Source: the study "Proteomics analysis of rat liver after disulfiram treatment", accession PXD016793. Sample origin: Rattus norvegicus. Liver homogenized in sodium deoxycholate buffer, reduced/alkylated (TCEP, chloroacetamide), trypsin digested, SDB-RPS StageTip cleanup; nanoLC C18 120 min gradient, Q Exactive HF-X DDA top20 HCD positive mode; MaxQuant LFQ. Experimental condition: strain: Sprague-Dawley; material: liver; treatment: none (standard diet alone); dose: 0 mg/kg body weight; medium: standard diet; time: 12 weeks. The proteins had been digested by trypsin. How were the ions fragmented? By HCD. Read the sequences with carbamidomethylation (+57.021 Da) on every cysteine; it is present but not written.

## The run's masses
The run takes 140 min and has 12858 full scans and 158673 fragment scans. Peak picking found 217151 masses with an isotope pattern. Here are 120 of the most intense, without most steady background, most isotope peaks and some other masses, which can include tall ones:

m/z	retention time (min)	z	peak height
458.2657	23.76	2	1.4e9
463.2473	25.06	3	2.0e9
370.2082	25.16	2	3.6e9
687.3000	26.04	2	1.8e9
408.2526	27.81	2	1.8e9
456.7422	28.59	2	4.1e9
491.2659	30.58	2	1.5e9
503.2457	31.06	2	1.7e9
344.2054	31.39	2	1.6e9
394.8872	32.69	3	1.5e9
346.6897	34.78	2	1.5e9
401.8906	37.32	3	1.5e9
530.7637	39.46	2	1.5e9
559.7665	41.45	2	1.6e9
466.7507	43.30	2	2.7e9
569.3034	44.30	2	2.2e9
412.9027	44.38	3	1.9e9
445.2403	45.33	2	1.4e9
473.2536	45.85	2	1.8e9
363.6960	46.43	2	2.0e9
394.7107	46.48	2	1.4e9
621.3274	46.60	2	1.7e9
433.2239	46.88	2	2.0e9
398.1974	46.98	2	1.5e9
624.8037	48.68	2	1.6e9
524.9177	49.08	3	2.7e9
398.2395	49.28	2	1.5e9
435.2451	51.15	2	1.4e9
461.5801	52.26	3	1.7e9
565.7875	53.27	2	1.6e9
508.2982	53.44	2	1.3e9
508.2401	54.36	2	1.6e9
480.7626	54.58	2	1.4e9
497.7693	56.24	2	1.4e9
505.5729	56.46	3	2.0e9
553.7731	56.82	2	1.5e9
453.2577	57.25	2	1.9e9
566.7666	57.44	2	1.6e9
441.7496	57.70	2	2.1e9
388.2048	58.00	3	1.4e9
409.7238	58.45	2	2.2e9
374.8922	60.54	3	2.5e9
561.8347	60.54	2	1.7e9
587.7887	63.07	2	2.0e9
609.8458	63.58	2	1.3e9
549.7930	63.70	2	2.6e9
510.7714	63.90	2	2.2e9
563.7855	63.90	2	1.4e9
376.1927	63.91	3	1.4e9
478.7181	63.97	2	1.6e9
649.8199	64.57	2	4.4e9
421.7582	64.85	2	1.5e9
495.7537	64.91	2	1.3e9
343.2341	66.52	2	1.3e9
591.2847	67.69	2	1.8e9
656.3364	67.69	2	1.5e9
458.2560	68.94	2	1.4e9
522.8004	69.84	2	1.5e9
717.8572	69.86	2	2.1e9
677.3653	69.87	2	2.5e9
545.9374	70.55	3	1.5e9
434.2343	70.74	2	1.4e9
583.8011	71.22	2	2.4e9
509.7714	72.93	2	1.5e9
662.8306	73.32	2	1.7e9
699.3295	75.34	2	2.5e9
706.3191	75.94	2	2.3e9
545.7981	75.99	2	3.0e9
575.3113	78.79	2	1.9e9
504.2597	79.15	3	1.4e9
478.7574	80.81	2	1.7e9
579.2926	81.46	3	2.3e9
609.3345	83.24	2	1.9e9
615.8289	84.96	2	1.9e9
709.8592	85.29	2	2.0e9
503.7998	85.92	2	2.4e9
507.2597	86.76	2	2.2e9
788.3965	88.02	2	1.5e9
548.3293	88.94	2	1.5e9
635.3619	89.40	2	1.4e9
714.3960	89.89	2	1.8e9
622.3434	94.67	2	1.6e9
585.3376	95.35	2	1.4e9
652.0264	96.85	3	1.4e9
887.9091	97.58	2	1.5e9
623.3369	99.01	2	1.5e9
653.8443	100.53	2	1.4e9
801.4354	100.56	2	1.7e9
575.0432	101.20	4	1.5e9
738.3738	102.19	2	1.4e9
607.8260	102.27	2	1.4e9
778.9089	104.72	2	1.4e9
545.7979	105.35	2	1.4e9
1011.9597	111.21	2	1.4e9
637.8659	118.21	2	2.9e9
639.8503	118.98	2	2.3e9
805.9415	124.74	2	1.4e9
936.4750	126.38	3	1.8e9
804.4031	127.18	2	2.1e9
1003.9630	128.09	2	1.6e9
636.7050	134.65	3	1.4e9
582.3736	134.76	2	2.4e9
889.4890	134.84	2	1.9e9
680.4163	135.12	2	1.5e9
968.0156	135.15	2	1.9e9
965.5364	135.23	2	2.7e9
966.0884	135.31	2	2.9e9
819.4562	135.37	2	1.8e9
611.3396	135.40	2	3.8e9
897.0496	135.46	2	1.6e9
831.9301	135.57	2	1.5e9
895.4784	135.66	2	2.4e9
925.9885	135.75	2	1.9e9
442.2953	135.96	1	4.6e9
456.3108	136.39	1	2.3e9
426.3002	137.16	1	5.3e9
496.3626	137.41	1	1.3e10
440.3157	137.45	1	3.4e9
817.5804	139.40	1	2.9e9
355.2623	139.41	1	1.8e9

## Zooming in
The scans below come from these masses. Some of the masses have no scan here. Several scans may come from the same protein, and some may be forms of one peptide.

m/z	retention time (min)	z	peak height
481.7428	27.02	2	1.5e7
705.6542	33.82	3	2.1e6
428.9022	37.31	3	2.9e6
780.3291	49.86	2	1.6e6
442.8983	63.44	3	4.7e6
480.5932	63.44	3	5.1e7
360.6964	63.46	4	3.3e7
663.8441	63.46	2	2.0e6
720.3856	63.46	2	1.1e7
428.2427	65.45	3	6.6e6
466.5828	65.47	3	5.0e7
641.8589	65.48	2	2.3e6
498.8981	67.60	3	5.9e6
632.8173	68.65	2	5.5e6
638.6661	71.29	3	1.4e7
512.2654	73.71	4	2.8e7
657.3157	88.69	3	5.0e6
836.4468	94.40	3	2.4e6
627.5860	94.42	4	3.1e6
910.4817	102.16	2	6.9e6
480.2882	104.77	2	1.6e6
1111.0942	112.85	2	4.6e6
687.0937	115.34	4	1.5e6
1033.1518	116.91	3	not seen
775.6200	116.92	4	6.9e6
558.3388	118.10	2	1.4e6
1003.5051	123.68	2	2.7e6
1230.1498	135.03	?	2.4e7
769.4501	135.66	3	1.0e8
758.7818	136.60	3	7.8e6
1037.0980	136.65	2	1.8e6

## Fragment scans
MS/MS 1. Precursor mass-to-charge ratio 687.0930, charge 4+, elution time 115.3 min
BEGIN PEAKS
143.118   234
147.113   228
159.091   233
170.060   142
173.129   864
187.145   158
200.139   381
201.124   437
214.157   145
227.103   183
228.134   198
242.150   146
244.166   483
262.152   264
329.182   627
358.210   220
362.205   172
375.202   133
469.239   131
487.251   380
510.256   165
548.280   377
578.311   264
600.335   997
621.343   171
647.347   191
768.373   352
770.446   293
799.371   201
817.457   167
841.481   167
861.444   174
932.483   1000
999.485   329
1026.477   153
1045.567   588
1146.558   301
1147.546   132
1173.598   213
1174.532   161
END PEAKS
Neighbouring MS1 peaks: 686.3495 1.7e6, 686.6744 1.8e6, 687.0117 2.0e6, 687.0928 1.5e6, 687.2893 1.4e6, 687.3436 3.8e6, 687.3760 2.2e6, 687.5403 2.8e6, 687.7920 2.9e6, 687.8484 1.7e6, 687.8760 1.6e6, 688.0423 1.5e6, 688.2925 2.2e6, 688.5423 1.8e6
Identified fragments:
- 147.113: y1
- 621.343: b6
- 768.373: b7
- 143.118: a2
- 159.091: imm(W)
First choice: GILHAEM(+15.99)PCSEEPAHGLQLWVNLK (60%)
Likely also present: SIQLDGLVWGASK (2+, m/z 687.38): b2 201.124, b3 329.182, y4 362.205, y5 548.280, y6 647.347, y8 817.457, y9 932.483, y10 1045.567

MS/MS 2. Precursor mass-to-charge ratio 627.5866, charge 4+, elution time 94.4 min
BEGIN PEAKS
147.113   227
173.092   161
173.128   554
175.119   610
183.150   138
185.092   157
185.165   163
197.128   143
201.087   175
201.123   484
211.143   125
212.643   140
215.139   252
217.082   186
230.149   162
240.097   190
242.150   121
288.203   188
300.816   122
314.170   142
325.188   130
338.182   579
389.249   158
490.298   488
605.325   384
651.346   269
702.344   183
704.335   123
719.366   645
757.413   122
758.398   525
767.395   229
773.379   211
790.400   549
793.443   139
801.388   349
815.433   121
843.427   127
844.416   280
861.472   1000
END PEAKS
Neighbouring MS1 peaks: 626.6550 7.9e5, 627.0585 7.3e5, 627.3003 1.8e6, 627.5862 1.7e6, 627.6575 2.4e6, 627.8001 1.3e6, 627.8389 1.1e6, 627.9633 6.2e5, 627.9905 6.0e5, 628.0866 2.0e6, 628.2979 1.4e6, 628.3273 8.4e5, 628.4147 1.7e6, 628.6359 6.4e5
Identified fragments:
- 175.119: y1
- 288.203: y2
- 389.249: y3
- 490.298: y4
- 605.325: y5
- 719.366: y6
- 790.400: y7
- 201.123: b2
- 767.395: b16++
- 702.344: y6-NH3
- 773.379: y7-NH3
- 843.427: y8-H2O
- 844.416: y8-NH3
- 758.398: b16-H2O++
- 173.128: a2
- 173.092: internal AT
- 197.128: internal LT-H2O
- 215.139: internal LT
- 217.082: internal DT
First choice: SLLTSGLTHHVATAGSIAANDTTIR (90%)

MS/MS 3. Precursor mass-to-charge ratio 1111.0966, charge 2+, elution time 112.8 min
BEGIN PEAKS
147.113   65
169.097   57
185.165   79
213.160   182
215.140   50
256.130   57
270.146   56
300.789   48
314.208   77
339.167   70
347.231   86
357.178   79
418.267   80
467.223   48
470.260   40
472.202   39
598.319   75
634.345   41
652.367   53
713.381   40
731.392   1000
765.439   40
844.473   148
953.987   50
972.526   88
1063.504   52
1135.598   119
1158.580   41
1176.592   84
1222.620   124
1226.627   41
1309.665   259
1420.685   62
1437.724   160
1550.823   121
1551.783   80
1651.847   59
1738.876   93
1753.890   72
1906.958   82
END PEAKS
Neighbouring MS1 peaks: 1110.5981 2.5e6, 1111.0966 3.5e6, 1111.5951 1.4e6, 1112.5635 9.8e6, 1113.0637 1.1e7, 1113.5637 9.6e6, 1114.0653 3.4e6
Identified fragments:
- 147.113: y1
- 347.231: y3
- 418.267: y4
- 634.345: y6
- 731.392: y7
- 844.473: y8
- 972.526: y9
- 1135.598: y10
- 1222.620: y11
- 1309.665: y12
- 1437.724: y13
- 1550.823: y14
- 1651.847: y15
- 1738.876: y16
- 1906.958: y18
- 953.987: y18++
- 213.160: b2
- 314.208: b3
- 713.381: y7-H2O
- 1420.685: y13-NH3
- 652.367: b7-H2O
- 765.439: b8-H2O
- 185.165: a2
- 169.097: internal PA
- 215.140: internal LT
- 256.130: internal PAS
- 270.146: internal TPA
- 357.178: internal TPAS
- 470.260: internal PASTL
- 472.202: internal PSEAS
- 598.319: internal PASTLQ
First choice: VLTPASTLQSSYQIPSEASIK selected as M+1 (99%)

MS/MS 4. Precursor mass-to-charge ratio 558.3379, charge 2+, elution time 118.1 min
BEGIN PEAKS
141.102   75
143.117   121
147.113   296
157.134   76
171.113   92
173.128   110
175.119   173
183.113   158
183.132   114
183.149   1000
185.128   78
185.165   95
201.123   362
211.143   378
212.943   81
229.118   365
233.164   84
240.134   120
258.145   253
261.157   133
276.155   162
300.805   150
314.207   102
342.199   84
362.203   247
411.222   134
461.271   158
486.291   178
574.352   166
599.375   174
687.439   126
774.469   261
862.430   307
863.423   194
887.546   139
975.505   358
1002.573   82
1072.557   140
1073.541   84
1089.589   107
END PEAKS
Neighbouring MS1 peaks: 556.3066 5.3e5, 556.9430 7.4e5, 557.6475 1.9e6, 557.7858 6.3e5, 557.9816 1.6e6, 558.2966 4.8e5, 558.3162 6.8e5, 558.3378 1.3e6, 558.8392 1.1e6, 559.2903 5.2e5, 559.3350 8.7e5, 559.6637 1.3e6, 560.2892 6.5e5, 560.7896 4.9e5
Identified fragments:
- 147.113: y1
- 261.157: y2
- 362.203: y3
- 461.271: y4
- 574.352: y5
- 687.439: y6
- 774.469: y7
- 887.546: y8
- 1002.573: y9
- 229.118: b2
- 342.199: b3
- 411.222: b4-H2O
- 201.123: a2
- 314.207: a3
First choice: LDLSILVTNK (99%)

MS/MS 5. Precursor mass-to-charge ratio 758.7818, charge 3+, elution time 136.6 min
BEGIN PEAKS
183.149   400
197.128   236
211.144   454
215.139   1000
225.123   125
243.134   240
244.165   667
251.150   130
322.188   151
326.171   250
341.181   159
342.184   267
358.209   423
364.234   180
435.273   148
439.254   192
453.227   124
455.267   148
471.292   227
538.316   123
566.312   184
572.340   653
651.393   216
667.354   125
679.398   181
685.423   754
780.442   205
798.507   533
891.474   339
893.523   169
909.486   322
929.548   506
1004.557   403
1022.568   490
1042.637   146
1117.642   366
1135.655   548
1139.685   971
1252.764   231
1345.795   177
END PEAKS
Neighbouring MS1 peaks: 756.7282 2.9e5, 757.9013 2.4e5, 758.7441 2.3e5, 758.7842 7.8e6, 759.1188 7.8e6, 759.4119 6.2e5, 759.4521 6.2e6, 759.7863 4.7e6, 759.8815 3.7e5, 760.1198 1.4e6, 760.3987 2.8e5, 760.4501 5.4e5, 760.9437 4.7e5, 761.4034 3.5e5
Identified fragments:
- 244.165: y2
- 358.209: y3
- 471.292: y4
- 572.340: y5
- 685.423: y6
- 798.507: y7
- 929.548: y8
- 1042.637: y9
- 1139.685: y10
- 1252.764: y11
- 243.134: b2
- 909.486: b8
- 1022.568: b9
- 1135.655: b10
- 1345.795: b12
- 341.181: y3-NH3
- 225.123: b2-H2O
- 326.171: b3-H2O
- 439.254: b4-H2O
- 891.474: b8-H2O
- 1004.557: b9-H2O
- 1117.642: b10-H2O
- 893.523: b16-H2O++
- 215.139: a2
- 183.149: internal IP-CO
- 211.144: internal IP
- 251.150: internal LH
- 322.188: internal ALH
- 342.184: internal PLM
- 364.234: internal LHI
- 435.273: internal ALHI
- 453.227: internal MALH
- 455.267: internal IPLM
First choice: ELTLMALHIIPLMLLTINPK (99%)

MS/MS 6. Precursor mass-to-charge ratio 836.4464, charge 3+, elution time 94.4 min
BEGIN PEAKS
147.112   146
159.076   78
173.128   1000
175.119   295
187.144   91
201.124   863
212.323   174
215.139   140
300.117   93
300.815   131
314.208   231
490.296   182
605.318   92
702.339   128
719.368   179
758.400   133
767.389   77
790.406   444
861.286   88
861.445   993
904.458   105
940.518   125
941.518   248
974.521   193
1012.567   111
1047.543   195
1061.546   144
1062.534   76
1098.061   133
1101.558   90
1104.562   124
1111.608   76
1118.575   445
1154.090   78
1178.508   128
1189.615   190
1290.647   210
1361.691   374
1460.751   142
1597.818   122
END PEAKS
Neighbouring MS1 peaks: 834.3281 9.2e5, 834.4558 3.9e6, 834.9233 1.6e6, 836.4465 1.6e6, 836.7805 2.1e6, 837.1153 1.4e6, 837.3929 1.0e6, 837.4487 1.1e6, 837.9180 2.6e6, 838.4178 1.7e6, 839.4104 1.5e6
The same neutral mass as scan 2, at another charge and at about the same time. Shared peaks include scan 2's b2, b16++, y1, y4, y5, y6 and y7.
Identified fragments:
- 175.119: y1
- 490.296: y4
- 605.318: y5
- 719.368: y6
- 790.406: y7
- 861.445: y8
- 974.521: y9
- 1061.546: y10
- 1118.575: y11
- 1189.615: y12
- 1290.647: y13
- 1361.691: y14
- 1460.751: y15
- 1597.818: y16
- 1154.090: y23++
- 201.124: b2
- 314.208: b3
- 1047.543: b10
- 767.389: b16++
- 702.339: y6-NH3
- 1101.558: y11-NH3
- 758.400: b16-H2O++
- 173.128: a2
- 187.144: internal LT-CO
- 215.139: internal LT
First choice: SLLTSGLTHHVATAGSIAANDTTIR (99%)

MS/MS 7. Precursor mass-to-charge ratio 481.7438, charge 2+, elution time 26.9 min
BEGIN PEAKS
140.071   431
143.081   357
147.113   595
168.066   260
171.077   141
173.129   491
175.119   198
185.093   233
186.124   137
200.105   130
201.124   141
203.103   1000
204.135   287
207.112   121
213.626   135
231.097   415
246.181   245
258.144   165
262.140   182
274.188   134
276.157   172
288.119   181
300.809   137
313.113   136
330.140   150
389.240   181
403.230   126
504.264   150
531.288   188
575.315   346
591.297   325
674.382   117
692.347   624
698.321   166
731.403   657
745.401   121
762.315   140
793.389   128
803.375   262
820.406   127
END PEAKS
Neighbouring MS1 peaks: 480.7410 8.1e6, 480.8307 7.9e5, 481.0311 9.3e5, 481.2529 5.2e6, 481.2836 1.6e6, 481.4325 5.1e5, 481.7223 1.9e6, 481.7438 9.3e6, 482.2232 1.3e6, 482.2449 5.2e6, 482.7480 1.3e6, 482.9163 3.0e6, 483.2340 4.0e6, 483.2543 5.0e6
Identified fragments:
- 147.113: y1
- 276.157: y2
- 389.240: y3
- 504.264: y4
- 591.297: y5
- 692.347: y6
- 820.406: y7
- 143.081: b2
- 258.144: y2-H2O
- 803.375: y7-NH3
First choice: AAQTSDLEK (99%)

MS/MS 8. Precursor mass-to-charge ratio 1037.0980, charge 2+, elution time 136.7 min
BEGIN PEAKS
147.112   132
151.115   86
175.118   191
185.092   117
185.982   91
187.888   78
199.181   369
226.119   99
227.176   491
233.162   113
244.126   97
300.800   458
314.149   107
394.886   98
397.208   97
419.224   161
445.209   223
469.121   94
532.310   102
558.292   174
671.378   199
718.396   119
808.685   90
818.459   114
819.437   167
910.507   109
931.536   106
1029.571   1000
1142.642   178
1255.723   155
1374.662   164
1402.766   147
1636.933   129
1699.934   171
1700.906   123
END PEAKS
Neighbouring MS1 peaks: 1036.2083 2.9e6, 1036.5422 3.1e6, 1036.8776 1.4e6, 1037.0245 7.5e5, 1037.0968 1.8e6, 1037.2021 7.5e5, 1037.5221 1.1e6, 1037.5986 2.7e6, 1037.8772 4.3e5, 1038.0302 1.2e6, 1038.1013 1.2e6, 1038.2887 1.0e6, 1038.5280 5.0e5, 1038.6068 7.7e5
Identified fragments:
- 147.112: y1
- 419.224: y4
- 532.310: y5
- 718.396: y6
- 819.437: y7
- 1029.571: y9
- 1142.642: y10
- 1255.723: y11
- 1402.766: y12
- 1699.934: y15
- 227.176: b2
- 818.459: b7
- 931.536: b8
- 244.126: y2-NH3
- 1636.933: b14-H2O
- 199.181: a2
- 185.092: internal PS
- 445.209: internal PSIM(+15.99)
- 558.292: internal PSIM(+15.99)L
- 671.378: internal PSIM(+15.99)LL
First choice: IIFPSIM(+15.99)LLPLTWLSANK (99%)

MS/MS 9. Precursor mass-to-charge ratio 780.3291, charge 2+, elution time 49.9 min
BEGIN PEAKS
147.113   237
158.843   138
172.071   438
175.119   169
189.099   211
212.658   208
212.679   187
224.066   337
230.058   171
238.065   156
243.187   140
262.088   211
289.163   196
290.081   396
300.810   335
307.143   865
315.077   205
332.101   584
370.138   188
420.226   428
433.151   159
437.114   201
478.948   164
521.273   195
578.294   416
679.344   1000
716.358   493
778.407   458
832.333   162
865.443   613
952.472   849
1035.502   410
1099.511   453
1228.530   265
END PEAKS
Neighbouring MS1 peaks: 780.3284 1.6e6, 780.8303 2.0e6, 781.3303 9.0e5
Identified fragments:
- 147.113: y1
- 307.143: y2
- 420.226: y3
- 521.273: y4
- 578.294: y5
- 679.344: y6
- 778.407: y7
- 865.443: y8
- 952.472: y9
- 1099.511: y10
- 172.071: b2
- 332.101: b3
- 315.077: b3-NH3
- 262.088: internal CE-CO
- 290.081: internal CE
- 437.114: internal CEM(+15.99)
First choice: GNCEM(+15.99)SSVTGTLCK (99%)

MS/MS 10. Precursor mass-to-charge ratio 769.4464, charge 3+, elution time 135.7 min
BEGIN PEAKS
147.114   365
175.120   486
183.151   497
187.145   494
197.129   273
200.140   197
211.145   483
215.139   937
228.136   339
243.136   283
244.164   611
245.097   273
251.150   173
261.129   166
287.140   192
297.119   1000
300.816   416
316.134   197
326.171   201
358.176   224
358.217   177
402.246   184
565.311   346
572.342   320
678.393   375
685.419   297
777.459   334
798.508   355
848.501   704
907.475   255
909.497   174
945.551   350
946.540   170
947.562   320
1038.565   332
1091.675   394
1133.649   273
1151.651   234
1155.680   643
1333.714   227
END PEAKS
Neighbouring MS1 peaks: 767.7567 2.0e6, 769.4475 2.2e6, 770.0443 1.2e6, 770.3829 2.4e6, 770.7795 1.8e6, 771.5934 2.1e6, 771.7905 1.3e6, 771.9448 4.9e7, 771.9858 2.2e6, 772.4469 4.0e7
Compared with scan 5, this peptide measures about 31.99 Da heavier. Recurring here: scan 5's b2, y2, y5, y6 and y7.
Identified fragments:
- 147.114: y1
- 244.164: y2
- 572.342: y5
- 685.419: y6
- 798.508: y7
- 945.551: y8
- 1155.680: y10
- 243.136: b2
- 1038.565: b9
- 1151.651: b10
- 326.171: b3-H2O
- 907.475: b8-H2O
- 1133.649: b10-H2O
- 215.139: a2
First choice: ELTLM(+15.99)ALHIIPLM(+15.99)LLTINPK (90%)
Likely also present: QGQYSPMAIEEQVAVIYAGVR (3+, m/z 770.39): y1 175.120, y4 402.246, y5 565.311, y6 678.393, y7 777.459, y8 848.501, y9 947.562, y12 1333.714

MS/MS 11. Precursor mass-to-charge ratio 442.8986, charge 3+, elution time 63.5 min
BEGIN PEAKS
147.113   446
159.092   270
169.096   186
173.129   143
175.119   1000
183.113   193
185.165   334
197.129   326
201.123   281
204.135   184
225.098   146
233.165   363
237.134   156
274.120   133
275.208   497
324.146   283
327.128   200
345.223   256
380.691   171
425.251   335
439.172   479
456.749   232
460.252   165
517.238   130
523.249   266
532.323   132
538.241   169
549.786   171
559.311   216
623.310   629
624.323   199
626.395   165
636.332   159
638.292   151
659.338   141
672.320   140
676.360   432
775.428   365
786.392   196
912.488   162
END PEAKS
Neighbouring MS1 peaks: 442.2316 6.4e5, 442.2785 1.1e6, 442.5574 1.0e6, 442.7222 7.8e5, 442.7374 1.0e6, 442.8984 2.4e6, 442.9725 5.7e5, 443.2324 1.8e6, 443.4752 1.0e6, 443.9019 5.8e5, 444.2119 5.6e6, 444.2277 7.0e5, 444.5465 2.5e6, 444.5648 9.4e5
Identified fragments:
- 147.113: y1
- 275.208: y2
- 676.360: y6
- 775.428: y7
- 912.488: y8
- 456.749: y8++
- 549.786: y9++
- 659.338: y6-NH3
- 201.123: a2
- 439.172: internal DWH
- 538.241: internal DWHV
- 159.092: imm(W)
First choice: LDWHVANTDKK (99%)

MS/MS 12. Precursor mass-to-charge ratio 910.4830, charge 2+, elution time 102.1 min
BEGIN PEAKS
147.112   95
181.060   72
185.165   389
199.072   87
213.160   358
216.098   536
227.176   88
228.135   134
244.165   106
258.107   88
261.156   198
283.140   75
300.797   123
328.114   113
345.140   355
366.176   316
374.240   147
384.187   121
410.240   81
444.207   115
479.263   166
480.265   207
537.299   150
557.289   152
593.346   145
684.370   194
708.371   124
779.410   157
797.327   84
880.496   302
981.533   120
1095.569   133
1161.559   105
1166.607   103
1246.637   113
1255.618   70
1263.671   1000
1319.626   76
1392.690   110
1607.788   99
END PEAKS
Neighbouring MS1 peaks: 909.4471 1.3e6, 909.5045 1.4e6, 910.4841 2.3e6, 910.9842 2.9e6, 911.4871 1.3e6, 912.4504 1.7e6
Identified fragments:
- 147.112: y1
- 261.156: y2
- 374.240: y3
- 537.299: y4
- 684.370: y5
- 880.496: y7
- 981.533: y8
- 1095.569: y9
- 1166.607: y10
- 1263.671: y11
- 1392.690: y12
- 1607.788: y14
- 213.160: b2
- 557.289: b5
- 1246.637: y11-NH3
- 410.240: b4-H2O
- 185.165: a2
- 216.098: internal SQ
- 228.135: internal LN
- 258.107: internal QE
- 283.140: internal PAN
- 345.140: internal SQE
- 384.187: internal PANT
- 444.207: internal VSQE
First choice: IVSQEPANTPVFYLNK (99%)

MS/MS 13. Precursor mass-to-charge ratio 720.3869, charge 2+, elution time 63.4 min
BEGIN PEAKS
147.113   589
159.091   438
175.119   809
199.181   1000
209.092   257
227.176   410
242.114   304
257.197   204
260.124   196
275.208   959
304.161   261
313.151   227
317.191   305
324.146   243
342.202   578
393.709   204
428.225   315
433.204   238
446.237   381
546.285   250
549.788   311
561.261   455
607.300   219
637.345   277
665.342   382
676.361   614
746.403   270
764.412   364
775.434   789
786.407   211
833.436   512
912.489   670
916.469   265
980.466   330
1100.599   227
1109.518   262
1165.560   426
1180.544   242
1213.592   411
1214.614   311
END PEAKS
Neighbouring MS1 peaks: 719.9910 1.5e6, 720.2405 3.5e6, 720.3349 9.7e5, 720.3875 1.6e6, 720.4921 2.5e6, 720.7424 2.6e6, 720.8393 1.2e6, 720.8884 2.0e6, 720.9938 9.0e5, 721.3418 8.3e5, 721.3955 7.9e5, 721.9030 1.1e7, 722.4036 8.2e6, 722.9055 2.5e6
Relative to scan 11, the neutral mass is about 113.09 Da heavier. The two peak together, so the shorter may have broken off the longer in the ion source. Recurring here: scan 11's y1, y2, y6, y7, y8 and y9++.
Identified fragments:
- 147.113: y1
- 275.208: y2
- 676.361: y6
- 775.434: y7
- 912.489: y8
- 549.788: y9++
- 1213.592: y10
- 607.300: y10++
- 227.176: b2
- 342.202: b3
- 665.342: b5
- 764.412: b6
- 1165.560: b10
- 257.197: y2-H2O
- 746.403: b6-H2O
- 199.181: a2
- 637.345: a5
- 324.146: internal WH
- 159.091: imm(W)
First choice: ILDWHVANTDKK (99%)
Likely also present: TGTAEM(+15.99)SSILEER (2+, m/z 720.34): y1 175.119, b3 260.124, y2 304.161, y3 433.204, y4 546.285, y7 833.436, y8 980.466, y9 1109.518, y10 1180.544

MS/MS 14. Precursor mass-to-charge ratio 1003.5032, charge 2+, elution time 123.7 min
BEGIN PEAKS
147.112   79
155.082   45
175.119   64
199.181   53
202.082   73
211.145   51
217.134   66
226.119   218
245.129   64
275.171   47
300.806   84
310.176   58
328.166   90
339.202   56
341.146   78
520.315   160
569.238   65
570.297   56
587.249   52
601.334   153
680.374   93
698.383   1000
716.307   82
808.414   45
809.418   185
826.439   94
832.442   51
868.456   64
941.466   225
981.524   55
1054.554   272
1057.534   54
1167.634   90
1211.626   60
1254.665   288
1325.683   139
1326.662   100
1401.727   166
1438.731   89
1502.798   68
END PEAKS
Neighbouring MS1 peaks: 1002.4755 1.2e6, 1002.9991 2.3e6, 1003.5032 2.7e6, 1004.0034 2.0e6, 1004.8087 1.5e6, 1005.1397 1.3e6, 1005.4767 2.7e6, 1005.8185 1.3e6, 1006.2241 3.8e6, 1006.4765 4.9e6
Identified fragments:
- 147.112: y1
- 275.171: y2
- 601.334: y6
- 698.383: y7
- 826.439: y8
- 941.466: y9
- 1054.554: y10
- 1167.634: y11
- 1254.665: y12
- 1401.727: y13
- 202.082: b2
- 680.374: y7-H2O
- 809.418: y8-NH3
- 587.249: b6-NH3
- 155.082: internal GP
- 217.134: internal PF-CO
- 226.119: internal QP
- 245.129: internal PF
- 341.146: internal DQP
First choice: NSGPFTFSIIDQPPGTAQK selected as M+1 (95%)

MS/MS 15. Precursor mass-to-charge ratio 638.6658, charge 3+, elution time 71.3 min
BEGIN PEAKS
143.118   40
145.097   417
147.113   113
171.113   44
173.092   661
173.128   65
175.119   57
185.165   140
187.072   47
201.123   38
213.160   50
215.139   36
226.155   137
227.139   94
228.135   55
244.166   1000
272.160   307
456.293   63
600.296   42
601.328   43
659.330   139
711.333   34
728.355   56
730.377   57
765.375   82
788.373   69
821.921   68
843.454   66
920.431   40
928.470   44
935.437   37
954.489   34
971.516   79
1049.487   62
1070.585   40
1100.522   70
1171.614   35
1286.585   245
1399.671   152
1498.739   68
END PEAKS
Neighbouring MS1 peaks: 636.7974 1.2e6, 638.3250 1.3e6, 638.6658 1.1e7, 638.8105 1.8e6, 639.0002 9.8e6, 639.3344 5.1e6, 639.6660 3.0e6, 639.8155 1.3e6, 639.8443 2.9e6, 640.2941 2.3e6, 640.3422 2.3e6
Identified fragments:
- 147.113: y1
- 244.166: y2
- 601.328: y5
- 730.377: y6
- 843.454: y7
- 971.516: y8
- 1070.585: y9
- 765.375: y14++
- 821.921: y15++
- 173.092: b2
- 272.160: b3
- 226.155: y2-H2O
- 227.139: y2-NH3
- 954.489: y8-NH3
- 728.355: y13-NH3++
- 145.097: a2
- 143.118: internal AV-CO
- 171.113: internal AV
- 173.128: internal TV-CO
- 185.165: internal VL-CO
- 187.072: internal GE
- 201.123: internal TV
- 213.160: internal VL
- 228.135: internal VQ
First choice: TAVLGEGDTVQLENKDPK (99%)

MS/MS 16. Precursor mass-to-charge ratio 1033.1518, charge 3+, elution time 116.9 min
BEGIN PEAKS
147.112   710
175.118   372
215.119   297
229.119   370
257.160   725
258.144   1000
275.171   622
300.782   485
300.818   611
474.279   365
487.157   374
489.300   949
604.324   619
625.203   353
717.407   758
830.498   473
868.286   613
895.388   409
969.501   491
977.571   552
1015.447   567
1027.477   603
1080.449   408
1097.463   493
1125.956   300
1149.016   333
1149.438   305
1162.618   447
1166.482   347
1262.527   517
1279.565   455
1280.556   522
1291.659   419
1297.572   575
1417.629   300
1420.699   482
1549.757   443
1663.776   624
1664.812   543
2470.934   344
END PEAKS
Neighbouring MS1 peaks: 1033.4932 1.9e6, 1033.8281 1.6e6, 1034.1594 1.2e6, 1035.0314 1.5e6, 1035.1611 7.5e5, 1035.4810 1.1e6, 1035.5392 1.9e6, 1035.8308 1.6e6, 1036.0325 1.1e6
Identified fragments:
- 147.112: y1
- 275.171: y2
- 489.300: y4
- 604.324: y5
- 717.407: y6
- 830.498: y7
- 977.571: y8
- 1162.618: y10
- 1291.659: y11
- 1420.699: y12
- 1549.757: y13
- 1663.776: y14
- 1097.463: b10
- 1297.572: b12
- 257.160: y2-H2O
- 258.144: y2-NH3
- 487.157: b4-H2O
- 625.203: b5-NH3
- 868.286: b8-NH3
- 1080.449: b10-NH3
- 1166.482: b11-H2O
- 1279.565: b12-H2O
- 1280.556: b12-NH3
- 1417.629: b13-NH3
- 895.388: b16-NH3++
- 1125.956: b20-NH3++
- 1027.477: p-NH3+++
- 229.119: internal DL
First choice: QCTDHGADLVSIHNEEENAFILDTLQK (90%)

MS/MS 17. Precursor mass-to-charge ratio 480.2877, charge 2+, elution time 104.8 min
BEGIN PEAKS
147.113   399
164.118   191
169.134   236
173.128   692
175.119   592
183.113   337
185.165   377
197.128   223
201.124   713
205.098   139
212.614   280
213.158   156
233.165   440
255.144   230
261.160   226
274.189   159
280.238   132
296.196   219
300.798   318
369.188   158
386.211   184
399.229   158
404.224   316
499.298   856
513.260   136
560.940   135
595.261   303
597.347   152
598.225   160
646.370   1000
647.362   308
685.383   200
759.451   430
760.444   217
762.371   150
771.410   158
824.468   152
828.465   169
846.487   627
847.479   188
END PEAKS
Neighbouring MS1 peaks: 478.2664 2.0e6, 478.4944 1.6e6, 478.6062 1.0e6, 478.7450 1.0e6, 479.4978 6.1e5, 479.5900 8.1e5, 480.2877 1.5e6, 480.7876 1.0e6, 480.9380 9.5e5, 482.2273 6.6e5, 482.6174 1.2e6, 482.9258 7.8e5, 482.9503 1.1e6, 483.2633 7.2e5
Identified fragments:
- 175.119: y1
- 386.211: y3
- 499.298: y4
- 646.370: y5
- 759.451: y6
- 846.487: y7
- 201.124: b2
- 255.144: y2-NH3
- 369.188: y3-NH3
- 828.465: y7-H2O
- 183.113: b2-H2O
- 296.196: b3-H2O
- 173.128: a2
- 233.165: internal LF-CO
- 261.160: internal LF
First choice: LSLFLNPR (99%)

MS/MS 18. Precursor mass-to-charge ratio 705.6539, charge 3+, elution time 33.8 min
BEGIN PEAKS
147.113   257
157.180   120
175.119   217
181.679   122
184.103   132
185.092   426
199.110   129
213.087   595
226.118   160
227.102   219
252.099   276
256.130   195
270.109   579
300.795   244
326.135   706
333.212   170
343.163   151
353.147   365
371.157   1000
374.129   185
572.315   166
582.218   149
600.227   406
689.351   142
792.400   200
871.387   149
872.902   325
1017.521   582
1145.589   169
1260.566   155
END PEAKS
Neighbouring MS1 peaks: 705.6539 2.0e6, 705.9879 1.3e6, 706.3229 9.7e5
Identified fragments:
- 147.113: y1
- 333.212: y3
- 792.400: y7
- 1017.521: y9
- 1145.589: y10
- 872.902: y16++
- 213.087: b2
- 270.109: b3
- 371.157: b4
- 252.099: b3-H2O
- 353.147: b4-H2O
- 185.092: a2
- 343.163: a4
- 199.110: internal TP
- 226.118: internal QP
- 227.102: internal PE
- 256.130: internal PGT
- 374.129: internal SGND
- 600.227: internal PESGND
First choice: DPGTPESGNDQPQSDKESVK (90%)

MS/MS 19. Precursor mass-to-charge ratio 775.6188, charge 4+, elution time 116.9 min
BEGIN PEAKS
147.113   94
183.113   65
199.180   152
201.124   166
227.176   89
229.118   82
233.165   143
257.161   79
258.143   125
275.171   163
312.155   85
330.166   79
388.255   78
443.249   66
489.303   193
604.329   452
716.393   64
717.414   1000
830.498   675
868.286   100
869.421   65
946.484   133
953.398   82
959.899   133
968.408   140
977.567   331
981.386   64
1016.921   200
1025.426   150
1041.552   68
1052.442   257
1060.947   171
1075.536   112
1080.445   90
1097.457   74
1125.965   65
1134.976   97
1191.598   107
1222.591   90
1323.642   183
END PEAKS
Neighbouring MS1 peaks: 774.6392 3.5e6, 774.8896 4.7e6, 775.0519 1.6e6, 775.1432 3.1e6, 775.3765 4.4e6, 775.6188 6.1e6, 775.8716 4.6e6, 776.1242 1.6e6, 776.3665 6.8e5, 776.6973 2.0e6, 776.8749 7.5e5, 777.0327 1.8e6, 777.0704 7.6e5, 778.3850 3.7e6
Identified fragments:
- 147.113: y1
- 275.171: y2
- 388.255: y3
- 489.303: y4
- 604.329: y5
- 717.414: y6
- 830.498: y7
- 977.567: y8
- 1097.457: b10
- 968.408: b17++
- 1025.426: b18++
- 1060.947: b19++
- 257.161: y2-H2O
- 258.143: y2-NH3
- 1191.598: y21-NH3++
- 868.286: b8-NH3
- 1080.445: b10-NH3
- 959.899: b17-NH3++
- 1016.921: b18-NH3++
- 1052.442: b19-NH3++
- 1125.965: b20-NH3++
- 183.113: internal SI-H2O
- 199.180: internal IL-CO
- 201.124: internal SI
- 227.176: internal IL
- 229.118: internal DL
- 312.155: internal LDT-H2O
- 330.166: internal LDT
- 443.249: internal ILDT
First choice: QCTDHGADLVSIHNEEENAFILDTLQK selected as M+2 (85%)

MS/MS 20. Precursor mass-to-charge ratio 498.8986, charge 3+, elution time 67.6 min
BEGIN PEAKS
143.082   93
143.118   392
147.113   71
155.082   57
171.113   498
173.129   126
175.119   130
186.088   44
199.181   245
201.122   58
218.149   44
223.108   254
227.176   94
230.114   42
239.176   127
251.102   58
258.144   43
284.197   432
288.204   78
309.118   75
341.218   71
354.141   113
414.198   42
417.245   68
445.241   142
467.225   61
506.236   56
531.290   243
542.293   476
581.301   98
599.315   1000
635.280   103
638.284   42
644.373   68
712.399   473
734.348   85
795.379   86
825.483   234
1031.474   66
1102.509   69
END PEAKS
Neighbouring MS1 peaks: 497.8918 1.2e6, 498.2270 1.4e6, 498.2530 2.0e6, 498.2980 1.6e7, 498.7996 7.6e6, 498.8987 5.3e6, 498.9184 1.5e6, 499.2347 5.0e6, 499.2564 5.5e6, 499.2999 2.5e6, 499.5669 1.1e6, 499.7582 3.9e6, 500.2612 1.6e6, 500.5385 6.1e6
Identified fragments:
- 147.113: y1
- 218.149: y2
- 1031.474: y9
- 1102.509: y10
- 143.082: b2
- 230.114: b3
- 201.122: y2-NH3
- 414.198: y7-H2O++
First choice: AASYAGEDDFHLAK (90%)
Likely also present: AVILGPPGSGK (2+, m/z 498.30): b2 171.113, b3 284.197, y5 445.241, y6 542.293, y7 599.315, y8 712.399, y9 825.483

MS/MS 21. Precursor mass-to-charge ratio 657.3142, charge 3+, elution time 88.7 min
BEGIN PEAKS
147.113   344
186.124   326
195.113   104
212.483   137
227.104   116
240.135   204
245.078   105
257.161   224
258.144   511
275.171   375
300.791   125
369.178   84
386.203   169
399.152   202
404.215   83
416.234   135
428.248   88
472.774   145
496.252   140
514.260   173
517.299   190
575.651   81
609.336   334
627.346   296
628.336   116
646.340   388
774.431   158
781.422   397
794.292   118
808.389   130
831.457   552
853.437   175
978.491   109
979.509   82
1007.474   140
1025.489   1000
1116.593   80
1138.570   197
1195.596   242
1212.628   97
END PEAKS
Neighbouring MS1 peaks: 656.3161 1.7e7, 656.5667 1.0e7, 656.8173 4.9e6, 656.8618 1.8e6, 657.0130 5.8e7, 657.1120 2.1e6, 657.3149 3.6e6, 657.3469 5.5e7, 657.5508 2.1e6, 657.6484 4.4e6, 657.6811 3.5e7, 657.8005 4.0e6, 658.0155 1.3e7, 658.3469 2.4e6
Identified fragments: -
First choice: unidentified
A peptide near this m/z would explain some peaks: EDLRLPEGDLGKEIEQK (3+, m/z 657.01): y1 147.113, b2 245.078, y2 275.171, y3 404.215, b4 514.260, y4 517.299, b5 627.346, y5 646.340, y6 774.431, y7 831.457, b7 853.437, b9 1025.489, y10 1116.593, b10 1138.570, b11 1195.596

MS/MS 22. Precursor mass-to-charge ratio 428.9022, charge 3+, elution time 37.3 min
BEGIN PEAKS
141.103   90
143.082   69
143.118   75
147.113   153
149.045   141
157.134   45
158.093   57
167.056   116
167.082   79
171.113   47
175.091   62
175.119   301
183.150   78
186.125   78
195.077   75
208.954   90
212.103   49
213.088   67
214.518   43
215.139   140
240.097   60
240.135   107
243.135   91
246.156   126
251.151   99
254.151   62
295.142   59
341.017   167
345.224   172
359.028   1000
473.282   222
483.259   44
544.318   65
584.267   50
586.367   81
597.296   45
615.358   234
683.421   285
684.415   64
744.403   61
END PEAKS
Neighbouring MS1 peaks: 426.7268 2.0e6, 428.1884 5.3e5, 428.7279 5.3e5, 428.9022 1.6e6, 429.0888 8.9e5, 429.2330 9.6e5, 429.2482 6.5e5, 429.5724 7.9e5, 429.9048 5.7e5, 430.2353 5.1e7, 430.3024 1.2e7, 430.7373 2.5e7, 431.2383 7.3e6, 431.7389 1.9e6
Identified fragments:
- 175.119: y1
- 246.156: y2
- 345.224: y3
- 473.282: y4
- 586.367: y5
- 683.421: y6
- 158.093: y1-NH3
- 240.097: b2-H2O
- 584.267: b5-H2O
First choice: QESEKPLQVAR (99%)

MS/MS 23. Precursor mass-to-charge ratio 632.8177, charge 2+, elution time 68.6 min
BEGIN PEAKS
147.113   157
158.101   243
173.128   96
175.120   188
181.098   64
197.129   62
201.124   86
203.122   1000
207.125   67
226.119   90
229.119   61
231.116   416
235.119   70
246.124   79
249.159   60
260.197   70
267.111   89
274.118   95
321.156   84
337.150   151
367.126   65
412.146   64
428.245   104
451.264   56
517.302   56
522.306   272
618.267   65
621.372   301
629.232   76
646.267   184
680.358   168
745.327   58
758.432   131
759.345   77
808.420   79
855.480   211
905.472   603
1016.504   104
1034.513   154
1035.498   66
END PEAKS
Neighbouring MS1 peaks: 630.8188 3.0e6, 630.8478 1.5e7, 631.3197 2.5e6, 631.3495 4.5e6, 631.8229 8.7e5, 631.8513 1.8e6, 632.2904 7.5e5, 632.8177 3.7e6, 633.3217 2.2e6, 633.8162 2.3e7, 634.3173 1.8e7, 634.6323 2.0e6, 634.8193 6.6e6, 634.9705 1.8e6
Identified fragments:
- 147.113: y1
- 260.197: y2
- 517.302: y4
- 680.358: y5
- 808.420: y6
- 905.472: y7
- 1034.513: y8
- 231.116: b2
- 1016.504: y8-H2O
- 203.122: a2
- 201.124: internal VE-CO
- 226.119: internal PQ
- 229.119: internal VE
First choice: MVEPQYQELK (99%)

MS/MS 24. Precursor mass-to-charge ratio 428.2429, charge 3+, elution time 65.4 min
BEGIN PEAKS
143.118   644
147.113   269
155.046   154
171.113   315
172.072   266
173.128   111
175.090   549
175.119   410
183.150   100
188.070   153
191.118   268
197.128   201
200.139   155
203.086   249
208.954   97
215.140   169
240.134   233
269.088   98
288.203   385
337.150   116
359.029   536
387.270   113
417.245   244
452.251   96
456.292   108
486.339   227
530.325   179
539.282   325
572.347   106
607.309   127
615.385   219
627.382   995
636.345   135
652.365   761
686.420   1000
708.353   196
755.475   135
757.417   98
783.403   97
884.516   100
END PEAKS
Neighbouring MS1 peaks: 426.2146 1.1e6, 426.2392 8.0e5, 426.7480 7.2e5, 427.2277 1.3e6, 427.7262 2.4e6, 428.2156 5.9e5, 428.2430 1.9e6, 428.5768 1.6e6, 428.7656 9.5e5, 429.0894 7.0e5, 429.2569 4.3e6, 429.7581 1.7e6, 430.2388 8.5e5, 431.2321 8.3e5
Identified fragments:
- 175.119: y1
- 288.203: y2
- 417.245: y3
- 530.325: y4
- 627.382: y5
- 755.475: y6
- 884.516: y7
- 172.072: b2
- 155.046: b2-NH3
- 269.088: b3-NH3
First choice: GNNLEKPLELR (99%)
Likely also present: AMLSTGFK (2+, m/z 427.73): y1 147.113, b2 203.086, y4 452.251, y5 539.282, y6 652.365, y7 783.403

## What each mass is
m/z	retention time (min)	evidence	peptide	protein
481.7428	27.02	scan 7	AAQTSDLEK	Taldo1
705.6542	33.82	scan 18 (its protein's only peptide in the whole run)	DPGTPESGNDQPQSDKESVK	Emcn (rests on one peptide)
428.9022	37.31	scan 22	QESEKPLQVAR	Myd88
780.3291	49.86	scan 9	GNCEM(+15.99)SSVTGTLCK	Cd302
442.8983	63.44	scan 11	LDWHVANTDKK	Taldo1
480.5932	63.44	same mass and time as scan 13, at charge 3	ILDWHVANTDKK	Taldo1
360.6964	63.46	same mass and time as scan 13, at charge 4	ILDWHVANTDKK	Taldo1
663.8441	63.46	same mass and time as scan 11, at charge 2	LDWHVANTDKK	Taldo1
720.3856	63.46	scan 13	ILDWHVANTDKK	Taldo1
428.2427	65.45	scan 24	GNNLEKPLELR	Dsg2
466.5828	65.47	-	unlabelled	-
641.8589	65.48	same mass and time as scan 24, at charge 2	GNNLEKPLELR	Dsg2
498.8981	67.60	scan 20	AASYAGEDDFHLAK	Dsg2
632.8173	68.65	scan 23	MVEPQYQELK	Pir
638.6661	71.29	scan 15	TAVLGEGDTVQLENKDPK	Pir
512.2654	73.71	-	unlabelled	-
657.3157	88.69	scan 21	unlabelled	-
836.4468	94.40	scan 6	SLLTSGLTHHVATAGSIAANDTTIR	Dsg2
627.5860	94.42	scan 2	SLLTSGLTHHVATAGSIAANDTTIR	Dsg2
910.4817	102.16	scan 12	IVSQEPANTPVFYLNK	Dsg2
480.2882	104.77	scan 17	LSLFLNPR	Myd88
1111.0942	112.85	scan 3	VLTPASTLQSSYQIPSEASIK selected as M+1	Dsg2
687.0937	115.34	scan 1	GILHAEM(+15.99)PCSEEPAHGLQLWVNLK (uncertain)	Pir, if the peptide is right
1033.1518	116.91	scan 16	QCTDHGADLVSIHNEEENAFILDTLQK	Cd302
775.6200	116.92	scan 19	QCTDHGADLVSIHNEEENAFILDTLQK selected as M+2	Cd302
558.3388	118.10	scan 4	LDLSILVTNK	Dsg2
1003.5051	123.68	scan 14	NSGPFTFSIIDQPPGTAQK selected as M+1	Dsg2
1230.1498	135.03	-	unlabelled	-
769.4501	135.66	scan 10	ELTLM(+15.99)ALHIIPLM(+15.99)LLTINPK	Mt-nd4
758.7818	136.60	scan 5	ELTLMALHIIPLMLLTINPK	Mt-nd4
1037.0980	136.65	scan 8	IIFPSIM(+15.99)LLPLTWLSANK	Mt-nd4

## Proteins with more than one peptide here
- Scans 2, 3, 4, 6, 12, 14, 20 and 24: 7 peptides of Desmoglein 2 (Dsg2, A0A8I6AG90). These scans cover residues 142-152, 206-221, 354-363, 531-549, 736-760, 793-806 and 1063-1083 of its 1131 residues.
- Scans 5, 8 and 10: 2 peptides of NADH-ubiquinone oxidoreductase chain 4 (Mt-nd4, P05508). These scans cover residues 4-21 and 433-452 of its 459 residues.
- Scans 7, 11 and 13: 3 peptides of Transaldolase (Taldo1, Q9EQS0). These scans cover residues 193-204 and 278-286 of its 337 residues.
- Scans 9, 16 and 19: 2 peptides of CD302 antigen (Cd302, Q5FVR3). These scans cover residues 53-79 and 138-151 of its 228 residues.
- Scans 15 and 23: 2 peptides of Pirin (Pir, Q5M827). These scans cover residues 126-135 and 217-234 of its 291 residues. Scan 1 may belong here too.
- Scans 17 and 22: 2 peptides of Myeloid differentiation primary response protein MyD88 (Myd88, Q6Y1S1). These scans cover residues 33-40 and 123-133 of its 296 residues.